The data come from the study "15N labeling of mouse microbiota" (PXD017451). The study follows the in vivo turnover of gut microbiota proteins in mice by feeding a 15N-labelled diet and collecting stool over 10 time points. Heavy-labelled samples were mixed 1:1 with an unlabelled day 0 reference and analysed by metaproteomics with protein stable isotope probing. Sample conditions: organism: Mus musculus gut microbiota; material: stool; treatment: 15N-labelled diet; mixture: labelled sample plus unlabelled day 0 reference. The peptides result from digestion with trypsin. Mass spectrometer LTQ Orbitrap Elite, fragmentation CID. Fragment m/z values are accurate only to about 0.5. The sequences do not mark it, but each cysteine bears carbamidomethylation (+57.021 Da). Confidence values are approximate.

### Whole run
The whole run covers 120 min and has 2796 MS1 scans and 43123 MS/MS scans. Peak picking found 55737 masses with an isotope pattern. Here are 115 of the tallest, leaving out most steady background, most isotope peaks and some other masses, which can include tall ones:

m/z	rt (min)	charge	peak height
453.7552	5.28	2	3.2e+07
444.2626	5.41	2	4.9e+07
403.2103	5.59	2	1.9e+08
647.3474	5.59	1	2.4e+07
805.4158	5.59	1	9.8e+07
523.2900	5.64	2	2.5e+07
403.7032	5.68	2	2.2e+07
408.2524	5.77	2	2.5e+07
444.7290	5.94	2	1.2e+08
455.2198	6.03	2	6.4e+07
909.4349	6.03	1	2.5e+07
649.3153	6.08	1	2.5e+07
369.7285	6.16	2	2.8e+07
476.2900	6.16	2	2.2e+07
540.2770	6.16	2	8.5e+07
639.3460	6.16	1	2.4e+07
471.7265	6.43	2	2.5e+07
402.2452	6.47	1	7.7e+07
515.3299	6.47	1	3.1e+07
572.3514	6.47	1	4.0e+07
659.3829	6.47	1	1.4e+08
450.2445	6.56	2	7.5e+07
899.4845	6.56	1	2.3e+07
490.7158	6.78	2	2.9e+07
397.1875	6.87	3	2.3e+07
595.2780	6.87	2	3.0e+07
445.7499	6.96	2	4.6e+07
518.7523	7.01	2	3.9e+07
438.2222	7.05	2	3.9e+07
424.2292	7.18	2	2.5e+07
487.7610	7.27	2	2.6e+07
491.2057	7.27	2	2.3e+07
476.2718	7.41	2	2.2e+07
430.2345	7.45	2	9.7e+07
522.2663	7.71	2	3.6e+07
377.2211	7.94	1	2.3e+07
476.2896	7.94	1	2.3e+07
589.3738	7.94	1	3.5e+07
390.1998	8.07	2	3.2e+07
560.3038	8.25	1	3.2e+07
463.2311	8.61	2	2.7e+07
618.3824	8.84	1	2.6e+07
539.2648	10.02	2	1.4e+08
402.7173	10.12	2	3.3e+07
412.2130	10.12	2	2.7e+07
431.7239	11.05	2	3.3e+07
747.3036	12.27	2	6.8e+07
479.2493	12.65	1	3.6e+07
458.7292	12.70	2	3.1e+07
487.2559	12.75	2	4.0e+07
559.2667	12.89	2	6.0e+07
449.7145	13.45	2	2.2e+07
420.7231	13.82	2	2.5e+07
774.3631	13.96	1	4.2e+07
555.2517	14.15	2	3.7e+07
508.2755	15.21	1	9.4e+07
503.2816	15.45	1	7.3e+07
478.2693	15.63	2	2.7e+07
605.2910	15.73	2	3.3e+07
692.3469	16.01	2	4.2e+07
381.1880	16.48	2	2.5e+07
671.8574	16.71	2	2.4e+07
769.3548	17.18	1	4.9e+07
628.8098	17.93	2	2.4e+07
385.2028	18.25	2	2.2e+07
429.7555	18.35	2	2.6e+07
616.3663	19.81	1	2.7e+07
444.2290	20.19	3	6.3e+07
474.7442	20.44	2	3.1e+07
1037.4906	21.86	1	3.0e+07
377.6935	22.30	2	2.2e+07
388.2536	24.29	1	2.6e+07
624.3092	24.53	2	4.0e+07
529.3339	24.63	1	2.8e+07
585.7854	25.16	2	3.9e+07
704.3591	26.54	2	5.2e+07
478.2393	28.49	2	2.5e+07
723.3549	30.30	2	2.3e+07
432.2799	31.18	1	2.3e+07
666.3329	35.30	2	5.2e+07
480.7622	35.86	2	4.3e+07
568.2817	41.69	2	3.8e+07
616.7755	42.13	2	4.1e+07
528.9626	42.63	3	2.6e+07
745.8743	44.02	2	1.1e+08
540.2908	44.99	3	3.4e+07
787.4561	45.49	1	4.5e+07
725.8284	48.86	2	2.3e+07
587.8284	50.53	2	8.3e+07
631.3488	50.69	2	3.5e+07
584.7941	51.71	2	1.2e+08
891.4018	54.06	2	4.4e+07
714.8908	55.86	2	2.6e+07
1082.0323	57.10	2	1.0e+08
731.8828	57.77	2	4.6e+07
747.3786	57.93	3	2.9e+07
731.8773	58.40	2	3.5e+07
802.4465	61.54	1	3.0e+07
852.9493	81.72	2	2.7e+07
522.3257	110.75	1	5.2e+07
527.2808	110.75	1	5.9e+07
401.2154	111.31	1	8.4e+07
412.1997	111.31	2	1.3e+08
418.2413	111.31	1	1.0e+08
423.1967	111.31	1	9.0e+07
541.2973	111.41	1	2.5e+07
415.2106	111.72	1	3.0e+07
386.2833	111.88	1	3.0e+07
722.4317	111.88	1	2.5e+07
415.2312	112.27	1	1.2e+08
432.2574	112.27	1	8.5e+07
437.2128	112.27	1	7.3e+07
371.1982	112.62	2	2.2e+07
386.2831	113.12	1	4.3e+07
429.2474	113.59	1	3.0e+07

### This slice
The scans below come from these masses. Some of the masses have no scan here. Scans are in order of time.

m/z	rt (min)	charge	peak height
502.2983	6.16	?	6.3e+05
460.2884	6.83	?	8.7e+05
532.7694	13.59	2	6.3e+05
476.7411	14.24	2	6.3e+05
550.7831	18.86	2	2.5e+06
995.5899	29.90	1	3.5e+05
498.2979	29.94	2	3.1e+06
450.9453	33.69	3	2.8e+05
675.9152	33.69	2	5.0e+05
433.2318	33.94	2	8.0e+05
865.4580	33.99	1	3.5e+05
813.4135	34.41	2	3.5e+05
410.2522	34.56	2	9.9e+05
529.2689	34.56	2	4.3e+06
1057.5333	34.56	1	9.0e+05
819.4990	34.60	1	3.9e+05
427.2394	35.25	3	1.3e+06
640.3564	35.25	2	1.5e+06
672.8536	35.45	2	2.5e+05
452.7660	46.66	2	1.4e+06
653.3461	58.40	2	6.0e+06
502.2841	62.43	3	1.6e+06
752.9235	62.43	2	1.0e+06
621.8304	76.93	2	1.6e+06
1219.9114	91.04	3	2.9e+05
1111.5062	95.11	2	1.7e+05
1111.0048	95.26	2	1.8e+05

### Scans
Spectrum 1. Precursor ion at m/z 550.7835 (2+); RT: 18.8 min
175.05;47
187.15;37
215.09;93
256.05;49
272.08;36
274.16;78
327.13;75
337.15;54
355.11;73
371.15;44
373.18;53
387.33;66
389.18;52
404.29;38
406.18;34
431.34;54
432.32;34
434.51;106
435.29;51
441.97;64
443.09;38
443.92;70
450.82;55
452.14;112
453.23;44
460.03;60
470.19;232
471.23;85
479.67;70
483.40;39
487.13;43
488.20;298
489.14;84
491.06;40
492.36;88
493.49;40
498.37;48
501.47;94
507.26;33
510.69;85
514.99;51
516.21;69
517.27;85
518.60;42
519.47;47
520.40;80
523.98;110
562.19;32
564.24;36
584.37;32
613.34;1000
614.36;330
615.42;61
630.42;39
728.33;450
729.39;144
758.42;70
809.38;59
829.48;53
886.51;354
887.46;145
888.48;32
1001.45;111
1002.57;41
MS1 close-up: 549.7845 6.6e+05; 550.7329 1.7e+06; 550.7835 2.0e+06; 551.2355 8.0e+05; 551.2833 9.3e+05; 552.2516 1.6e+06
Assignment: VDGTDPELVR
P(correct): 0.99
Assignments: 175.05: y1 | 187.15: a2 | 215.09: b2 | 272.08: b3 | 274.16: y2 | 355.11: b4-H2O | 373.18: b4 | 387.33: y3 | 470.19: b5-H2O | 471.23: b5-H2O isotope | 488.20: b5 | 489.14: b5 isotope | 492.36: y9-H2O^2+ | 498.37: y4-H2O | 501.47: y9^2+ | 516.21: y4 | 613.34: y5 | 614.36: y5 isotope | 728.33: y6 | 729.39: y6 isotope | 809.38: b8-H2O | 829.48: y7 | 886.51: y8 | 887.46: y8 isotope | 1001.45: y9 | 1002.57: y9 isotope

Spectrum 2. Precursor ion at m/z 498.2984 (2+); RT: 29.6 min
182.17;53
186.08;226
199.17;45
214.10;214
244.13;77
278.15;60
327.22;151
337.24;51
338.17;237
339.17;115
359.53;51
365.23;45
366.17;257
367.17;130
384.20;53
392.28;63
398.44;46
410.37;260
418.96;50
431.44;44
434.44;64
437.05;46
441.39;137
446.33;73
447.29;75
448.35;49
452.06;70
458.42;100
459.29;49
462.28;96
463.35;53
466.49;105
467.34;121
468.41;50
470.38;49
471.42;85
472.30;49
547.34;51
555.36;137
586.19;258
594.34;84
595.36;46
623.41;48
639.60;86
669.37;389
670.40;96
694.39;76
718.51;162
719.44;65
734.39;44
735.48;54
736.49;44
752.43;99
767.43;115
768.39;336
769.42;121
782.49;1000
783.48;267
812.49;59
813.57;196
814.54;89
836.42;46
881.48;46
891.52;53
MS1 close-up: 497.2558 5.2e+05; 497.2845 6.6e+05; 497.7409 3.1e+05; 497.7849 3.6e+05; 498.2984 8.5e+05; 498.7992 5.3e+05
Assignment: NVINPTLPK
P(correct): 0.99
Assignments: 186.08: a2 | 214.10: b2 | 244.13: y2 | 278.15: y5^2+ | 327.22: b3 | 441.39: y8^2+ or b4 | 458.42: y4 | 555.36: y5 | 669.37: y6 | 670.40: y6 isotope | 734.39: b7-H2O | 735.48: b7-NH3 | 752.43: b7 | 782.49: y7 | 783.48: y7 isotope | 881.48: y8

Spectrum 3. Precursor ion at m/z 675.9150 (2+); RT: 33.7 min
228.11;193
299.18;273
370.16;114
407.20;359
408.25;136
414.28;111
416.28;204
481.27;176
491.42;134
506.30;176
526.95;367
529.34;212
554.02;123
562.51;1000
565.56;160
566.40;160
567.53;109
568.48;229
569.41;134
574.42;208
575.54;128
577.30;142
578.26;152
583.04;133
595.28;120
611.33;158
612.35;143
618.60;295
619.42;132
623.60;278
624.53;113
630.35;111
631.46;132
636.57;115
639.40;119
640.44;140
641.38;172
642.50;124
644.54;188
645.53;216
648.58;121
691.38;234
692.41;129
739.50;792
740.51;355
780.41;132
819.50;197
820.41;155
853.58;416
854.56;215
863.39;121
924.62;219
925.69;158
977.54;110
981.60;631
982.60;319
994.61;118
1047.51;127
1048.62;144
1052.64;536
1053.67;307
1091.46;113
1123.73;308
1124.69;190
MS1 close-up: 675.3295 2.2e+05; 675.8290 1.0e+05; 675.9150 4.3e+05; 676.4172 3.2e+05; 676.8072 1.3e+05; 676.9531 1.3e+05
Assignment: NLAAGANPIILRK
P(correct): 0.99
Assignments: 228.11: b2 | 299.18: b3 | 370.16: b4 | 416.28: y3 | 481.27: b6-NH3 | 491.42: y9^2+ | 526.95: y10^2+ | 529.34: y4 | 562.51: y11^2+ | 595.28: b7-NH3 | 691.38: b8-H2O | 692.41: b8-H2O isotope | 739.50: y6 | 740.51: y6 isotope | 853.58: y7 | 854.56: y7 isotope | 924.62: y8 | 925.69: y8 isotope | 981.60: y9 | 982.60: y9 isotope | 1048.62: b11 | 1052.64: y10 | 1053.67: y10 isotope | 1123.73: y11 | 1124.69: y11 isotope

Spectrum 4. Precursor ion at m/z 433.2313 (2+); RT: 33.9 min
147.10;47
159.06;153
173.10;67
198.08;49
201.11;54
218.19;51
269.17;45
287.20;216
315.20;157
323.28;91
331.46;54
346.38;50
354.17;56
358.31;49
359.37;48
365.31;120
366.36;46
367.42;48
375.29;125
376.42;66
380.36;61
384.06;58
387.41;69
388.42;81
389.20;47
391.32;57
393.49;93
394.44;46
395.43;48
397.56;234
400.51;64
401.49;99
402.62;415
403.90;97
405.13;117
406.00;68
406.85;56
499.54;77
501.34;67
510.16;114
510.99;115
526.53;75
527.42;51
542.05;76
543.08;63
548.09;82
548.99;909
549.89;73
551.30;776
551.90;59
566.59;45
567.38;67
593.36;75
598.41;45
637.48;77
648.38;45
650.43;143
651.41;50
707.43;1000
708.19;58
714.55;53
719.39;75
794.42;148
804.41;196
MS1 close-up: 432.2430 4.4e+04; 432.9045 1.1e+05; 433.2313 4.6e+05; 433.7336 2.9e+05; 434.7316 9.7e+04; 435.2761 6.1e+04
Assignment: ASGVWFAK
P(correct): 0.99
Assignments: 147.10: y1 | 198.08: b3-H2O | 201.11: y2-NH3 | 218.19: y2 | 287.20: a4 | 315.20: b4 | 365.31: y3 | 501.34: b5 | 551.30: y4 | 648.38: b6 | 650.43: y5 | 651.41: y5 isotope | 707.43: y6 | 719.39: b7 | 794.42: y7

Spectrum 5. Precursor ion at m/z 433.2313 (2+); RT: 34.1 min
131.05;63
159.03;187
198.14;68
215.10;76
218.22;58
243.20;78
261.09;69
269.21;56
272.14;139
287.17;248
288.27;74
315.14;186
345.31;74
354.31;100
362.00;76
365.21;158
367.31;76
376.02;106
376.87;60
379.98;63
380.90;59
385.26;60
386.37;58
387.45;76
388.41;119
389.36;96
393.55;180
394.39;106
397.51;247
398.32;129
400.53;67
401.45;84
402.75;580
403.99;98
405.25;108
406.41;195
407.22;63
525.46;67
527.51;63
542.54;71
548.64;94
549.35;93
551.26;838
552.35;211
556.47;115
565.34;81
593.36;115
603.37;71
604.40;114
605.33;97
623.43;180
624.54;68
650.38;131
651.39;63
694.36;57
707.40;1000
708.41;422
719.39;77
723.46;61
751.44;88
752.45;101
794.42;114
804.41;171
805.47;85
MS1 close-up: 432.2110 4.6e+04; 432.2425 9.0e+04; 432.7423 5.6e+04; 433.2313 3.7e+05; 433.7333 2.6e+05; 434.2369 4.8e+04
Same precursor as scan 4 and at about the same time. The peaks in common include scan 4's b4, b7, y2, y3, y4, y5, y6 and y7.
Assignment: ASGVWFAK
P(correct): 0.99
Assignments: 131.05: a2 | 198.14: b3-H2O | 218.22: y2 | 287.17: a4 | 315.14: b4 | 354.31: y6^2+ | 365.21: y3 | 551.26: y4 | 552.35: y4 isotope | 650.38: y5 | 651.39: y5 isotope | 707.40: y6 | 708.41: y6 isotope | 719.39: b7 | 794.42: y7

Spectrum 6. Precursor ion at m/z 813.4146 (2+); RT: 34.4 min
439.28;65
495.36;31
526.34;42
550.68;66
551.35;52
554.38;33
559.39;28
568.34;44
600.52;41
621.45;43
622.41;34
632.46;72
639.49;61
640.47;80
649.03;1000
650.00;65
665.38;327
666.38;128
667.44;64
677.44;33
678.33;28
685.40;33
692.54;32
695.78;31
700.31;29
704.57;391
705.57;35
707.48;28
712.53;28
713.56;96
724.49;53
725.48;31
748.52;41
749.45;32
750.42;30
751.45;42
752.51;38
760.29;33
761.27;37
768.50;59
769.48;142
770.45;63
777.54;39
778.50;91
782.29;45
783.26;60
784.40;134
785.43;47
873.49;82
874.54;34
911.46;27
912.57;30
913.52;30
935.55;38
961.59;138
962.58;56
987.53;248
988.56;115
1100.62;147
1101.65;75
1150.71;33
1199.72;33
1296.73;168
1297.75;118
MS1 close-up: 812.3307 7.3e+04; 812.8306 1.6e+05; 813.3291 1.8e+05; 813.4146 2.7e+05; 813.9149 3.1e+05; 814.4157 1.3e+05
Assignment: SLEPVINAHPEYEK
P(correct): 0.99
Assignments: 439.28: y3 | 526.34: b5 | 568.34: y4 | 621.45: b6-H2O | 639.49: b6 | 649.03: y11^2+ | 665.38: y5 | 666.38: y5 isotope | 704.57: y12-H2O^2+ | 713.56: y12^2+ | 784.40: y6-H2O | 873.49: y7 | 874.54: y7 isotope | 961.59: b9 | 962.58: b9 isotope | 987.53: y8 | 988.56: y8 isotope | 1100.62: y9 | 1101.65: y9 isotope | 1199.72: y10 | 1296.73: y11 | 1297.75: y11 isotope

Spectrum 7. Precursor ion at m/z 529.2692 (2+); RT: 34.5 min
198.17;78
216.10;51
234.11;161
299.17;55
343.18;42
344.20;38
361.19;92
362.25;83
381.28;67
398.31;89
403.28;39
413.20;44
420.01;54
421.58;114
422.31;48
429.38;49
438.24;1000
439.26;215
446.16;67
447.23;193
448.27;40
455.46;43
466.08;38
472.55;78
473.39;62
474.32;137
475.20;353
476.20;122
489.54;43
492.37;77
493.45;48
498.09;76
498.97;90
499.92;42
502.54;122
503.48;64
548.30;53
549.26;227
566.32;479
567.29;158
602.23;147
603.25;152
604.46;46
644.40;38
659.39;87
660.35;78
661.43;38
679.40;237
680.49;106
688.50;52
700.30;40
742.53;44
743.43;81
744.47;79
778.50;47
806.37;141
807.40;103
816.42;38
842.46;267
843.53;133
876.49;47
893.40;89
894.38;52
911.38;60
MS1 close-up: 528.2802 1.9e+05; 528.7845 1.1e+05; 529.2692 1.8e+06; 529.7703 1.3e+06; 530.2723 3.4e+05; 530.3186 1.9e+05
Assignment: QSYLQGFSK
P(correct): 0.99
Assignments: 198.17: b2-H2O | 234.11: y2 | 361.19: b3-H2O | 381.28: y3 | 438.24: y4 | 439.26: y4 isotope | 474.32: b4-H2O | 475.20: b4-NH3 | 476.20: b4-NH3 isotope | 492.37: b4 | 548.30: y5-H2O | 549.26: y5-NH3 | 566.32: y5 | 567.29: y5 isotope | 602.23: b5-H2O | 603.25: b5-NH3 | 659.39: b6-H2O | 679.40: y6 | 680.49: y6 isotope | 806.37: b7-H2O | 842.46: y7 | 843.53: y7 isotope | 893.40: b8-H2O

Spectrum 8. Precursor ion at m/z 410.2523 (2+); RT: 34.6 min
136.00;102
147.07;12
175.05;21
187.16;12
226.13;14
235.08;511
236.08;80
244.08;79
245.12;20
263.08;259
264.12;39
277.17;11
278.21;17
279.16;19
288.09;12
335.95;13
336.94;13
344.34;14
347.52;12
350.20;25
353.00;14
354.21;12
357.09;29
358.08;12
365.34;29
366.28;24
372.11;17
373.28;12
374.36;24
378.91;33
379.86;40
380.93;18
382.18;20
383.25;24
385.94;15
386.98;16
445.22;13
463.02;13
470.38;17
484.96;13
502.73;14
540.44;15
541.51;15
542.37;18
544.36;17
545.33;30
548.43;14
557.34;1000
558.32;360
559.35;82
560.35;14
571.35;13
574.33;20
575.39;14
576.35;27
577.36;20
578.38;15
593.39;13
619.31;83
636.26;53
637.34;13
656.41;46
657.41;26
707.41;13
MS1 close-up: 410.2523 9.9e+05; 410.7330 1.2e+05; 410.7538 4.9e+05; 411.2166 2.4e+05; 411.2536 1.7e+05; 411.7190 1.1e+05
Assignment: YVSLIPK
P(correct): 0.99
Assignments: 235.08: a2 | 244.08: y2 | 263.08: b2 | 350.20: b3 | 357.09: y3 | 557.34: y5 | 558.32: y5 isotope | 576.35: b5 | 656.41: y6 | 657.41: y6 isotope

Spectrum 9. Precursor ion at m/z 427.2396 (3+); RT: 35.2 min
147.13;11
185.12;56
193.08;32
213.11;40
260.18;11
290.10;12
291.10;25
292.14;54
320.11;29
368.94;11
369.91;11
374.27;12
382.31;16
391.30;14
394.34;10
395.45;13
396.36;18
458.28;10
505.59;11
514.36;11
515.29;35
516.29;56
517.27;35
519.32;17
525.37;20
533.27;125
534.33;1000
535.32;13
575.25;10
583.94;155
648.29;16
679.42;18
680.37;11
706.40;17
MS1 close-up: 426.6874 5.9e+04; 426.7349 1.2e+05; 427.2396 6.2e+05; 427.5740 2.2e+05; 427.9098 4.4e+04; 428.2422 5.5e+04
Assignment: IVGFQTDKPFK
P(correct): 0.99
Assignments: 185.12: a2 | 213.11: b2 | 525.37: y9-H2O^2+ | 534.33: y9^2+ | 583.94: y10^2+

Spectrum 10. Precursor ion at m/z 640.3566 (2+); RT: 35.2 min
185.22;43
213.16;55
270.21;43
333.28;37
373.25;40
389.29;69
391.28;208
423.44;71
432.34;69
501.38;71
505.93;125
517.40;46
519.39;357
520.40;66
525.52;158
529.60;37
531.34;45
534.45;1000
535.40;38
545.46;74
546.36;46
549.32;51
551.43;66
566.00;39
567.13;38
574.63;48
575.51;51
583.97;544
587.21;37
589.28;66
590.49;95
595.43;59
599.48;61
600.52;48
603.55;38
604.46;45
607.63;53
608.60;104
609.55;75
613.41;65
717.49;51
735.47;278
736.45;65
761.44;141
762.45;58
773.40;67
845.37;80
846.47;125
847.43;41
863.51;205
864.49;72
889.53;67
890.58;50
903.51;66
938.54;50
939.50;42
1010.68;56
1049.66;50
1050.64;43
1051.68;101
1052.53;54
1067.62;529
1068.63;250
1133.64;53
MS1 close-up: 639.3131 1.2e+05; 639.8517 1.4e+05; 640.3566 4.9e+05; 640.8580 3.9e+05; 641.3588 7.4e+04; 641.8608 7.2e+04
Same neutral mass as scan 9, in a different charge state and at about the same time. The peaks in common include scan 9's b2, y9^2+ and y10^2+.
Assignment: IVGFQTDKPFK
P(correct): 0.99
Assignments: 185.22: a2 | 213.16: b2 | 270.21: b3 | 373.25: y3-H2O | 389.29: a4 | 391.28: y3 | 432.34: y7^2+ | 501.38: y4-H2O | 505.93: y8^2+ | 517.40: a5 | 519.39: y4 | 520.40: y4 isotope | 525.52: y9-H2O^2+ | 534.45: y9^2+ | 545.46: b5 | 583.97: y10^2+ | 717.49: y6-H2O | 735.47: y6 | 736.45: y6 isotope | 761.44: b7 | 762.45: b7 isotope | 846.47: y7-NH3 | 847.43: y7-NH3 isotope | 863.51: y7 | 864.49: y7 isotope | 889.53: b8 | 1010.68: y8 | 1049.66: y9-H2O | 1067.62: y9 | 1068.63: y9 isotope | 1133.64: b10

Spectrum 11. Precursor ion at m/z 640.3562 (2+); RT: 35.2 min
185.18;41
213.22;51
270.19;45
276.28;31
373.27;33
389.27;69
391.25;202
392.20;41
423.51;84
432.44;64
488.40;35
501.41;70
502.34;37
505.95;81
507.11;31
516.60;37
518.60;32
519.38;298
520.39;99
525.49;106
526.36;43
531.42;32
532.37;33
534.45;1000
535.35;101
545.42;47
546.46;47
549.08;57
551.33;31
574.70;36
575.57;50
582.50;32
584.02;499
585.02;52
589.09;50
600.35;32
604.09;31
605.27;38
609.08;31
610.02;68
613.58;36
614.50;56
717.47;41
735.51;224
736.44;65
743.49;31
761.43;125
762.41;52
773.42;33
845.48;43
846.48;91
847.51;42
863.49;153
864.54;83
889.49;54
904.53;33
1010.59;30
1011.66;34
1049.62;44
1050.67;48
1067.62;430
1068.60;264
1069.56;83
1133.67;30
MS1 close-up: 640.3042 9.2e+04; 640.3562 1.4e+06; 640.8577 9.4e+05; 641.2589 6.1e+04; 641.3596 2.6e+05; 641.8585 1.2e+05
The same precursor as scan 10 and at about the same time. Recurring here: scan 10's y4, y6, y7, y8, y8^2+, y9, y9^2+ and y10^2+.
Assignment: IVGFQTDKPFK
P(correct): 0.99
Assignments: 185.18: a2 | 213.22: b2 | 270.19: b3 | 276.28: y2-H2O | 373.27: y3-H2O | 389.27: a4 | 391.25: y3 | 392.20: y3 isotope | 423.51: y7-H2O^2+ | 501.41: y4-H2O | 505.95: y8^2+ | 519.38: y4 | 520.39: y4 isotope | 525.49: y9-H2O^2+ | 534.45: y9^2+ | 545.42: b5 | 584.02: y10^2+ | 717.47: y6-H2O | 735.51: y6 | 736.44: y6 isotope | 743.49: b7-H2O | 761.43: b7 | 762.41: b7 isotope | 845.48: y7-H2O | 846.48: y7-NH3 | 847.51: y7-NH3 isotope | 863.49: y7 | 864.54: y7 isotope | 889.49: b8 | 1010.59: y8 | 1049.62: y9-H2O | 1067.62: y9 | 1068.60: y9 isotope | 1133.67: b10

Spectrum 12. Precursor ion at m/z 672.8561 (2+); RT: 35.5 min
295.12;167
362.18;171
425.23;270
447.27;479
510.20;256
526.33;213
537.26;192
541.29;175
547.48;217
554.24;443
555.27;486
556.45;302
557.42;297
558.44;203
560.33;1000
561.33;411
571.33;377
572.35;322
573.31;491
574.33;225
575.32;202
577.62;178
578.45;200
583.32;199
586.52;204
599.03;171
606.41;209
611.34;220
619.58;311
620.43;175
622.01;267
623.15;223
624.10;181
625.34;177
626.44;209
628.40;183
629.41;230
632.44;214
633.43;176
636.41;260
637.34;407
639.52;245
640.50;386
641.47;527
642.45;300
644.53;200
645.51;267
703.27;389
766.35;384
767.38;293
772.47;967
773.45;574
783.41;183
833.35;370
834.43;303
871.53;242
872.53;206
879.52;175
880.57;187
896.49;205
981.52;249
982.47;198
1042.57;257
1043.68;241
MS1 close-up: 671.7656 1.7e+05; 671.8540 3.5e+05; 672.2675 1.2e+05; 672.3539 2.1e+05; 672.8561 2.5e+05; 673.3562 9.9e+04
Assignment: DNAGNVLVIENGK picked at isotope +2
P(correct): 0.99
Assignments: 447.27: y4 | 560.33: y5 | 561.33: y5 isotope | 571.33: b6 | 772.47: y7 | 773.45: y7 isotope | 783.41: b8 | 871.53: y8 | 879.52: b9-NH3 | 896.49: b9 | 1042.57: y10

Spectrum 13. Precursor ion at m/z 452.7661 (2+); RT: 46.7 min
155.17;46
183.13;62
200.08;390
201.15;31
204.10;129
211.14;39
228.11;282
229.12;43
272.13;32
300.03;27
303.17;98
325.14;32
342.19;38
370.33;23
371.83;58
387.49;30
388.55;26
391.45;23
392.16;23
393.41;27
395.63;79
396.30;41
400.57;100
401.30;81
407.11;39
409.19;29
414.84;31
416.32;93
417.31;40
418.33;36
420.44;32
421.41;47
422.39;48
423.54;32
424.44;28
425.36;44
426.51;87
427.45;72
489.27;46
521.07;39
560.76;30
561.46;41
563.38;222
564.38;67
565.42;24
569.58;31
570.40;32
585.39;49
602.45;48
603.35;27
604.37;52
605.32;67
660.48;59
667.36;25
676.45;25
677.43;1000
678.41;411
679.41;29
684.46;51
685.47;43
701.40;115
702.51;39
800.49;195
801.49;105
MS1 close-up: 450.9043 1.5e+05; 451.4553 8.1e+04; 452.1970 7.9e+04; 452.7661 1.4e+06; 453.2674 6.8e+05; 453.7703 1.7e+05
Assignment: NLNFLVGK
P(correct): 0.99
Assignments: 200.08: a2 | 204.10: y2 | 211.14: b2-NH3 | 228.11: b2 | 303.17: y3 | 325.14: b3-NH3 | 342.19: b3 | 416.32: y4 | 489.27: b4 | 563.38: y5 | 564.38: y5 isotope | 585.39: b5-NH3 | 602.45: b5 | 677.43: y6 | 678.41: y6 isotope | 684.46: b6-NH3 | 701.40: b6 | 702.51: b6 isotope

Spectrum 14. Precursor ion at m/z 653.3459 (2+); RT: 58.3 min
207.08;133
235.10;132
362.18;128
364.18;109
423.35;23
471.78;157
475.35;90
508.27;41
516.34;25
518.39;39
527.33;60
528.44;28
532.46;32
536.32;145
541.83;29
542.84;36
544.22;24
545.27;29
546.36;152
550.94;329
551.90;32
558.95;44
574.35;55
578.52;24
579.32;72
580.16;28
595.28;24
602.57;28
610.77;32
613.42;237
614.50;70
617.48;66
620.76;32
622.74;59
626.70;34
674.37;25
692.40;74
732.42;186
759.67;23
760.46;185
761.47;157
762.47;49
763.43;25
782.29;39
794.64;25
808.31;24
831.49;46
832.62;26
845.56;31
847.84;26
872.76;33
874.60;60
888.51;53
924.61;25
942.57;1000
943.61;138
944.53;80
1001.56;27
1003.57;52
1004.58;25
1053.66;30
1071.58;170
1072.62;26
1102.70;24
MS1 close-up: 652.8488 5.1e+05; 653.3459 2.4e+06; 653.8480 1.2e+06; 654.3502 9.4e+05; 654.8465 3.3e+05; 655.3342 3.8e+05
Assignment: AYEPLWAIGTGK
P(correct): 0.50
Other possibilities: AYEPIWAIGTGK 0.50
I/L variants: identical fragment masses.
Assignments (best match): 207.08: a2 | 235.10: b2 | 362.18: y4 | 364.18: b3 | 423.35: y8^2+ | 471.78: y9^2+ | 475.35: y5 | 536.32: y10^2+ | 546.36: y6 | 574.35: b5 | 732.42: y7 | 760.46: b6 | 831.49: b7 | 832.62: b7 isotope | 845.56: y8 | 924.61: y9-H2O | 942.57: y9 | 943.61: y9 isotope | 944.53: b8 | 1001.56: b9 | 1053.66: y10-H2O | 1071.58: y10 | 1072.62: y10 isotope | 1102.70: b10

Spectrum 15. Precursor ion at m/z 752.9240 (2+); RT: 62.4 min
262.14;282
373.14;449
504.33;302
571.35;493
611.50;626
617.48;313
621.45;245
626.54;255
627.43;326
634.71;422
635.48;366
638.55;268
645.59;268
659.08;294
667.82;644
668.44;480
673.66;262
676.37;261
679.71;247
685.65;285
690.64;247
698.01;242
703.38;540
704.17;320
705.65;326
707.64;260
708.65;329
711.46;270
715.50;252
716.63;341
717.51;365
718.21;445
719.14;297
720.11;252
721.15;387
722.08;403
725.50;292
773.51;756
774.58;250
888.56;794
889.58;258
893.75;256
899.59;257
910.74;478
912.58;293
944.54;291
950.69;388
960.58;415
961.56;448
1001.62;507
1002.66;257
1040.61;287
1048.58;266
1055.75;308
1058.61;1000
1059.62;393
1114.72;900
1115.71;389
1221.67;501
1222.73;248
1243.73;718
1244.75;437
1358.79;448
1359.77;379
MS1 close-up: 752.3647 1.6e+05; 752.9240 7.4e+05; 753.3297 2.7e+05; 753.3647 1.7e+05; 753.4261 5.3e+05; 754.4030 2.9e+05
Assignment: VALYGIDRLIEDK
P(correct): 0.99
Assignments: 262.14: y2 | 504.33: y4 or b5 | 611.50: y10^2+ | 617.48: y5 or b6 | 659.08: y11-H2O^2+ | 703.38: y12^2+ | 773.51: y6 | 774.58: y6 isotope | 888.56: y7 | 889.58: y7 isotope | 1001.62: y8 | 1002.66: y8 isotope | 1040.61: y9-H2O | 1058.61: y9 | 1059.62: y9 isotope | 1114.72: b10 | 1115.71: b10 isotope | 1221.67: y10 | 1222.73: y10 isotope | 1243.73: b11 | 1244.75: b11 isotope | 1358.79: b12 | 1359.77: b12 isotope

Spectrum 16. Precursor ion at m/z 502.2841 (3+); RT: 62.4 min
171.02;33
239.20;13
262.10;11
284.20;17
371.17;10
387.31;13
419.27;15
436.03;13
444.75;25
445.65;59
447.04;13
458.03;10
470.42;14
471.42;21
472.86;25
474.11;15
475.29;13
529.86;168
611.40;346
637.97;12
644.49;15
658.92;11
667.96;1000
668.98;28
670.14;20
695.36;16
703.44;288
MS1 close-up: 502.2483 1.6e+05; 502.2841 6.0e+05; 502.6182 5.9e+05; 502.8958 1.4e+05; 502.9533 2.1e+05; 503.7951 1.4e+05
Assignment: VALYGIDRLIEDK
P(correct): 0.99
Assignments: 171.02: b2 | 445.65: y11^3+ | 529.86: y9^2+ | 611.40: y10^2+ | 667.96: y11^2+ | 703.44: y12^2+

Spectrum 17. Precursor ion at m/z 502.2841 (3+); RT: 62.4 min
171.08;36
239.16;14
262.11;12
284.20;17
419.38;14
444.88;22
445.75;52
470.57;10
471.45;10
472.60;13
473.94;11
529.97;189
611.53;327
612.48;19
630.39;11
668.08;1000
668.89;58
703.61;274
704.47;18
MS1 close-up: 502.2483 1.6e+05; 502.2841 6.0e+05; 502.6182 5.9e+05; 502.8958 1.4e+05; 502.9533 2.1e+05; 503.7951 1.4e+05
The same precursor as scan 16 and at about the same time. Shared peaks include that scan's b2, y9^2+, y10^2+, y11^2+, y11^3+ and y12^2+.
Assignment: VALYGIDRLIEDK
P(correct): 0.99
Assignments: 171.08: b2 | 445.75: y11^3+ | 529.97: y9^2+ | 611.53: y10^2+ | 668.08: y11^2+ | 703.61: y12^2+

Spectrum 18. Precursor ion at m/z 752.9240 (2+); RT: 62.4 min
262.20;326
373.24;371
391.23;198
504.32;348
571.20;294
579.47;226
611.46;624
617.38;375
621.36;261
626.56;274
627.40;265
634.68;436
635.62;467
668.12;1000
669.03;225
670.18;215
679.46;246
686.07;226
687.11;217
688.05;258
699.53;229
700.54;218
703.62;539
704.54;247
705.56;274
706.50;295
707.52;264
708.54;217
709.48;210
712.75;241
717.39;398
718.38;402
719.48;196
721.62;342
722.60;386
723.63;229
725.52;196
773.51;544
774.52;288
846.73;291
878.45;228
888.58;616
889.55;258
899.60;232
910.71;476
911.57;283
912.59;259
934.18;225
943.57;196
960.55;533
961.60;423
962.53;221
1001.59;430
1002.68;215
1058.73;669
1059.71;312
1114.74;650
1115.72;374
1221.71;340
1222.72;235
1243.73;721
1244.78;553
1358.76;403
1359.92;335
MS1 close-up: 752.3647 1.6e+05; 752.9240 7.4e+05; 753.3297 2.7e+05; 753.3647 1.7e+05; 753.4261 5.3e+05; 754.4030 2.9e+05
The same precursor as scan 15 and at about the same time. Recurring here: scan 15's b12, y2, y6, y8, y9, y10, y10^2+ and y12^2+.
Assignment: VALYGIDRLIEDK
P(correct): 0.99
Assignments: 262.20: y2 | 391.23: y3 | 504.32: y4 or b5 | 611.46: y10^2+ | 617.38: y5 or b6 | 668.12: y11^2+ | 703.62: y12^2+ | 773.51: y6 | 774.52: y6 isotope | 888.58: y7 or b8 | 1001.59: y8 | 1002.68: y8 isotope | 1058.73: y9 | 1059.71: y9 isotope | 1114.74: b10 | 1115.72: b10 isotope | 1221.71: y10 | 1222.72: y10 isotope | 1243.73: b11 | 1244.78: b11 isotope | 1358.76: b12 | 1359.92: b12 isotope

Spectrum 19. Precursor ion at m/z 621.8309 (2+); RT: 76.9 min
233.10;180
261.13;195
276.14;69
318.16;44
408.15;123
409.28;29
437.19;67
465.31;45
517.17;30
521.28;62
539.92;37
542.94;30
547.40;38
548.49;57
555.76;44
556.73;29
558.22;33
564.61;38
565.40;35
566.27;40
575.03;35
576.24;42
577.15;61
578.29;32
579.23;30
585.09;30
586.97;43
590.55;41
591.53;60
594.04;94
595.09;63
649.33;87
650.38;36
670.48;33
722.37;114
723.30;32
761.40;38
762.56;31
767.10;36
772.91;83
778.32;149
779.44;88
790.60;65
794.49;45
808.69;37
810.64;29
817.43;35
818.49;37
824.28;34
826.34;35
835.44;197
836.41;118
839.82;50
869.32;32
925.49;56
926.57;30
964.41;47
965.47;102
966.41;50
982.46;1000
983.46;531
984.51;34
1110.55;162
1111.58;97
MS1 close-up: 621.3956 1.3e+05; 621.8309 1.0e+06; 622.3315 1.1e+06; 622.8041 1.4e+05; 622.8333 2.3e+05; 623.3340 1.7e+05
Assignment: FLGFEQIFKN
P(correct): 0.99
Assignments: 233.10: a2 | 261.13: y2 or b2 | 318.16: b3 | 408.15: y3 | 409.28: y3 isotope | 437.19: a4 | 465.31: b4 | 521.28: y4 | 566.27: a5 | 576.24: b5-H2O | 649.33: y5 | 650.38: y5 isotope | 722.37: b6 | 723.30: b6 isotope | 761.40: y6-NH3 | 778.32: y6 | 779.44: y6 isotope | 817.43: b7-H2O | 835.44: b7 | 836.41: b7 isotope | 925.49: y7 | 926.57: y7 isotope | 965.47: b8-NH3 or y8-NH3 | 982.46: y8 | 983.46: y8 isotope | 1110.55: b9 | 1111.58: b9 isotope

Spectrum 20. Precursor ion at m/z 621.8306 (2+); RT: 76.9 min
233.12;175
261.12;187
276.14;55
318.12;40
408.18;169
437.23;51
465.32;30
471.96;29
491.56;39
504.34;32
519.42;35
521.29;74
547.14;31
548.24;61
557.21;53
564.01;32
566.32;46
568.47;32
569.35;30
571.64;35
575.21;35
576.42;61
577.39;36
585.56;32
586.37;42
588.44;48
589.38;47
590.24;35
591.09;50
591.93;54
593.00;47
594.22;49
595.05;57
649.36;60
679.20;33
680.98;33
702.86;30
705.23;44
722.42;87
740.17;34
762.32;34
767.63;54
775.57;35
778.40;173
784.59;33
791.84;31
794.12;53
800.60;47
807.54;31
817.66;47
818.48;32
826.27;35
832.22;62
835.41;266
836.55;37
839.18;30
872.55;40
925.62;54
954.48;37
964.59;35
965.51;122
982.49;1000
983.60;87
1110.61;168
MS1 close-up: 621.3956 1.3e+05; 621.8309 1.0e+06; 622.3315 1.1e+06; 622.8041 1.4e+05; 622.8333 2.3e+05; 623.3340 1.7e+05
The same precursor as scan 19 and at about the same time. Shared peaks include that scan's b6, b7, b9, y3, y4, y5, y6 and y8.
Assignment: FLGFEQIFKN
P(correct): 0.99
Assignments: 233.12: a2 | 261.12: y2 or b2 | 318.12: b3 | 408.18: y3 | 437.23: a4 | 465.32: b4 | 504.34: y4-NH3 | 521.29: y4 | 548.24: y9^2+ | 566.32: a5 | 594.22: b5 | 649.36: y5 | 705.23: b6-NH3 | 722.42: b6 | 778.40: y6 | 835.41: b7 | 836.55: b7 isotope | 954.48: a8 | 965.51: b8-NH3 or y8-NH3 | 982.49: y8 | 983.60: y8 isotope | 1110.61: b9

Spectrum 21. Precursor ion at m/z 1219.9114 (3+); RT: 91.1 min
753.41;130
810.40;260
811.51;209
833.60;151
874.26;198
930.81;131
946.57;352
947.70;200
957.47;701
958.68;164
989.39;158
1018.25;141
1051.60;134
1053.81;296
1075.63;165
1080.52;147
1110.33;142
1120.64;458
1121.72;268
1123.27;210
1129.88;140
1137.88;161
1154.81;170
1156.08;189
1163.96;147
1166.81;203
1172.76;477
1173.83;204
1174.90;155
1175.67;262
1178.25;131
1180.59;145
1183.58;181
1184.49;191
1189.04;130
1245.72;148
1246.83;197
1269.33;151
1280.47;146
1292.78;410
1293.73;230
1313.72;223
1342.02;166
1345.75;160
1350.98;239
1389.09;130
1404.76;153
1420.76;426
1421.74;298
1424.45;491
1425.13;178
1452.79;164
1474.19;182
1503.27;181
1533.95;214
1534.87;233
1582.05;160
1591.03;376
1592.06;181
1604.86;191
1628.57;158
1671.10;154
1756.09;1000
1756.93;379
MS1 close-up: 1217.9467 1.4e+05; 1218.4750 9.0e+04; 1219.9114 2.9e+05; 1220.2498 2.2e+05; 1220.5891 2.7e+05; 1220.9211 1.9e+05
Assignment: EMAASYGCDISKP[Oxidation]ASNVQEAIQAVYFGYLCAVK picked at isotope +1
P(correct): 0.65
Other possibilities: EM[Oxidation]AASYGCDISKPASNVQEAIQAVYFGYLCAVK picked at isotope +1 0.15; other 0.20
The peaks do not settle the modification site.
Assignments (best match): 753.41: y6 | 810.40: y7 | 930.81: y16^2+ | 957.47: y8 | 1080.52: y19^2+ or b10-H2O | 1120.64: y9 | 1121.72: y9 isotope | 1172.76: y21^2+ | 1184.49: b22^2+ | 1269.33: b24^2+ | 1280.47: y23^2+ | 1313.72: b12 | 1350.98: b25^2+ | 1424.45: b26^2+ | 1452.79: b27^2+ | 1474.19: y26^2+ | 1591.03: b29^2+ | 1671.10: b30^2+ | 1756.09: b32^2+

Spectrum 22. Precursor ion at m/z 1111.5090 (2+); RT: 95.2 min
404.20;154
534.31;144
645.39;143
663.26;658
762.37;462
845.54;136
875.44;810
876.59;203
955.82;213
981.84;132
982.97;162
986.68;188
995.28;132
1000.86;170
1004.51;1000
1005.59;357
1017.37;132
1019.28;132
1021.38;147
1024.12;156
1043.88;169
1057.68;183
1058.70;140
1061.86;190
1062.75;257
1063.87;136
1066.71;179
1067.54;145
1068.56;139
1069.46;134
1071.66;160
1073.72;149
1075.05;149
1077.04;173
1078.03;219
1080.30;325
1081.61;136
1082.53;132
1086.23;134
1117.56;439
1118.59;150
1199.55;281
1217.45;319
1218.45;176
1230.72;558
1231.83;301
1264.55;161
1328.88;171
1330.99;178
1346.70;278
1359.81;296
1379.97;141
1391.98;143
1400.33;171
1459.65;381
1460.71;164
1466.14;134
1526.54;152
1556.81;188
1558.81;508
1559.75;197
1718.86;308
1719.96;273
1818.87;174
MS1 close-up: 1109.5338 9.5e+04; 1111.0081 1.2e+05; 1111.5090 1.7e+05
Assignment: CDQVDDEELLELVEMEVR picked at isotope +1
P(correct): 0.99
Assignments: 404.20: b3 | 534.31: y4 | 645.39: y5-H2O | 663.26: y5 | 762.37: y6 | 875.44: y7 | 876.59: y7 isotope | 1004.51: y8 | 1005.59: y8 isotope | 1117.56: y9 | 1118.59: y9 isotope | 1199.55: b10-H2O | 1217.45: b10 | 1218.45: b10 isotope | 1230.72: y10 | 1231.83: y10 isotope | 1346.70: b11 | 1359.81: y11 | 1459.65: b12 | 1460.71: b12 isotope | 1558.81: b13 | 1559.75: b13 isotope | 1718.86: y14 | 1719.96: y14 isotope | 1818.87: b15

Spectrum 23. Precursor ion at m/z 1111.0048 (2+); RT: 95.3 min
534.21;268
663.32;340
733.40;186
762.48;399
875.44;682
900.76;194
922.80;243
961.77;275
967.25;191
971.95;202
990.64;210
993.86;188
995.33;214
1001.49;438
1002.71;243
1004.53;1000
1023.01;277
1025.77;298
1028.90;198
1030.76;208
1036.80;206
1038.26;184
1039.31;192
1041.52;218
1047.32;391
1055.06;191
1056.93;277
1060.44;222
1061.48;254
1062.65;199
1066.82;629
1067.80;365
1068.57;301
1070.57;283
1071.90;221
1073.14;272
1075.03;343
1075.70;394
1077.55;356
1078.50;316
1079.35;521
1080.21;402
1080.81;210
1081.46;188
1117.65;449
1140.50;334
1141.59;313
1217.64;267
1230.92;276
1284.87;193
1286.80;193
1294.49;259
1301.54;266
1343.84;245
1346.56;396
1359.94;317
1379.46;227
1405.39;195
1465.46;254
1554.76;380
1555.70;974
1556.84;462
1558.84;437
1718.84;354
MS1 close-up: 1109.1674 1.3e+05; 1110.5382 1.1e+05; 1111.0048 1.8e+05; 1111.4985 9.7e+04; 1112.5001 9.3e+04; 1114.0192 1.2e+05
Assignment: CDQVDDEELLELVEMEVR
P(correct): 0.99
Assignments: 534.21: y4 | 663.32: y5 | 733.40: b6 | 762.48: y6 | 875.44: y7 | 1004.53: y8 | 1117.65: y9 | 1217.64: b10 | 1346.56: b11 | 1558.84: b13 | 1718.84: y14

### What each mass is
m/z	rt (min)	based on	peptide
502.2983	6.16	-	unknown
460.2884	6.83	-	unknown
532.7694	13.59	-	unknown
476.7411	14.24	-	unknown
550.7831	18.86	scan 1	VDGTDPELVR
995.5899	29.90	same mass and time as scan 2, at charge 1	NVINPTLPK
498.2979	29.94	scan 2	NVINPTLPK
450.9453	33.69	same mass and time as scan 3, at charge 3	NLAAGANPIILRK
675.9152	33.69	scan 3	NLAAGANPIILRK
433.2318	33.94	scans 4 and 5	ASGVWFAK
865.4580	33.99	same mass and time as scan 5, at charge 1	ASGVWFAK
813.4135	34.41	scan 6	SLEPVINAHPEYEK
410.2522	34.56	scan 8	YVSLIPK
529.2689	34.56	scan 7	QSYLQGFSK
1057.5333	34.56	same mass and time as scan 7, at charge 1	QSYLQGFSK
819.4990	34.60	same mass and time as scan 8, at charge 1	YVSLIPK
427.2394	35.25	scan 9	IVGFQTDKPFK
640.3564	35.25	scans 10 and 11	IVGFQTDKPFK
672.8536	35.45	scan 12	DNAGNVLVIENGK picked at isotope +2
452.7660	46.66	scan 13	NLNFLVGK
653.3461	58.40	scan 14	AYEPLWAIGTGK (I or L uncertain)
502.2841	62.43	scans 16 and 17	VALYGIDRLIEDK
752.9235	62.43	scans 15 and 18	VALYGIDRLIEDK
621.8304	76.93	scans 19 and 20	FLGFEQIFKN
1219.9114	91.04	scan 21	EMAASYGCDISKP[Oxidation]ASNVQEAIQAVYFGYLCAVK picked at isotope +1 (uncertain)
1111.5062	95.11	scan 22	CDQVDDEELLELVEMEVR picked at isotope +1
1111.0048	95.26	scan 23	CDQVDDEELLELVEMEVR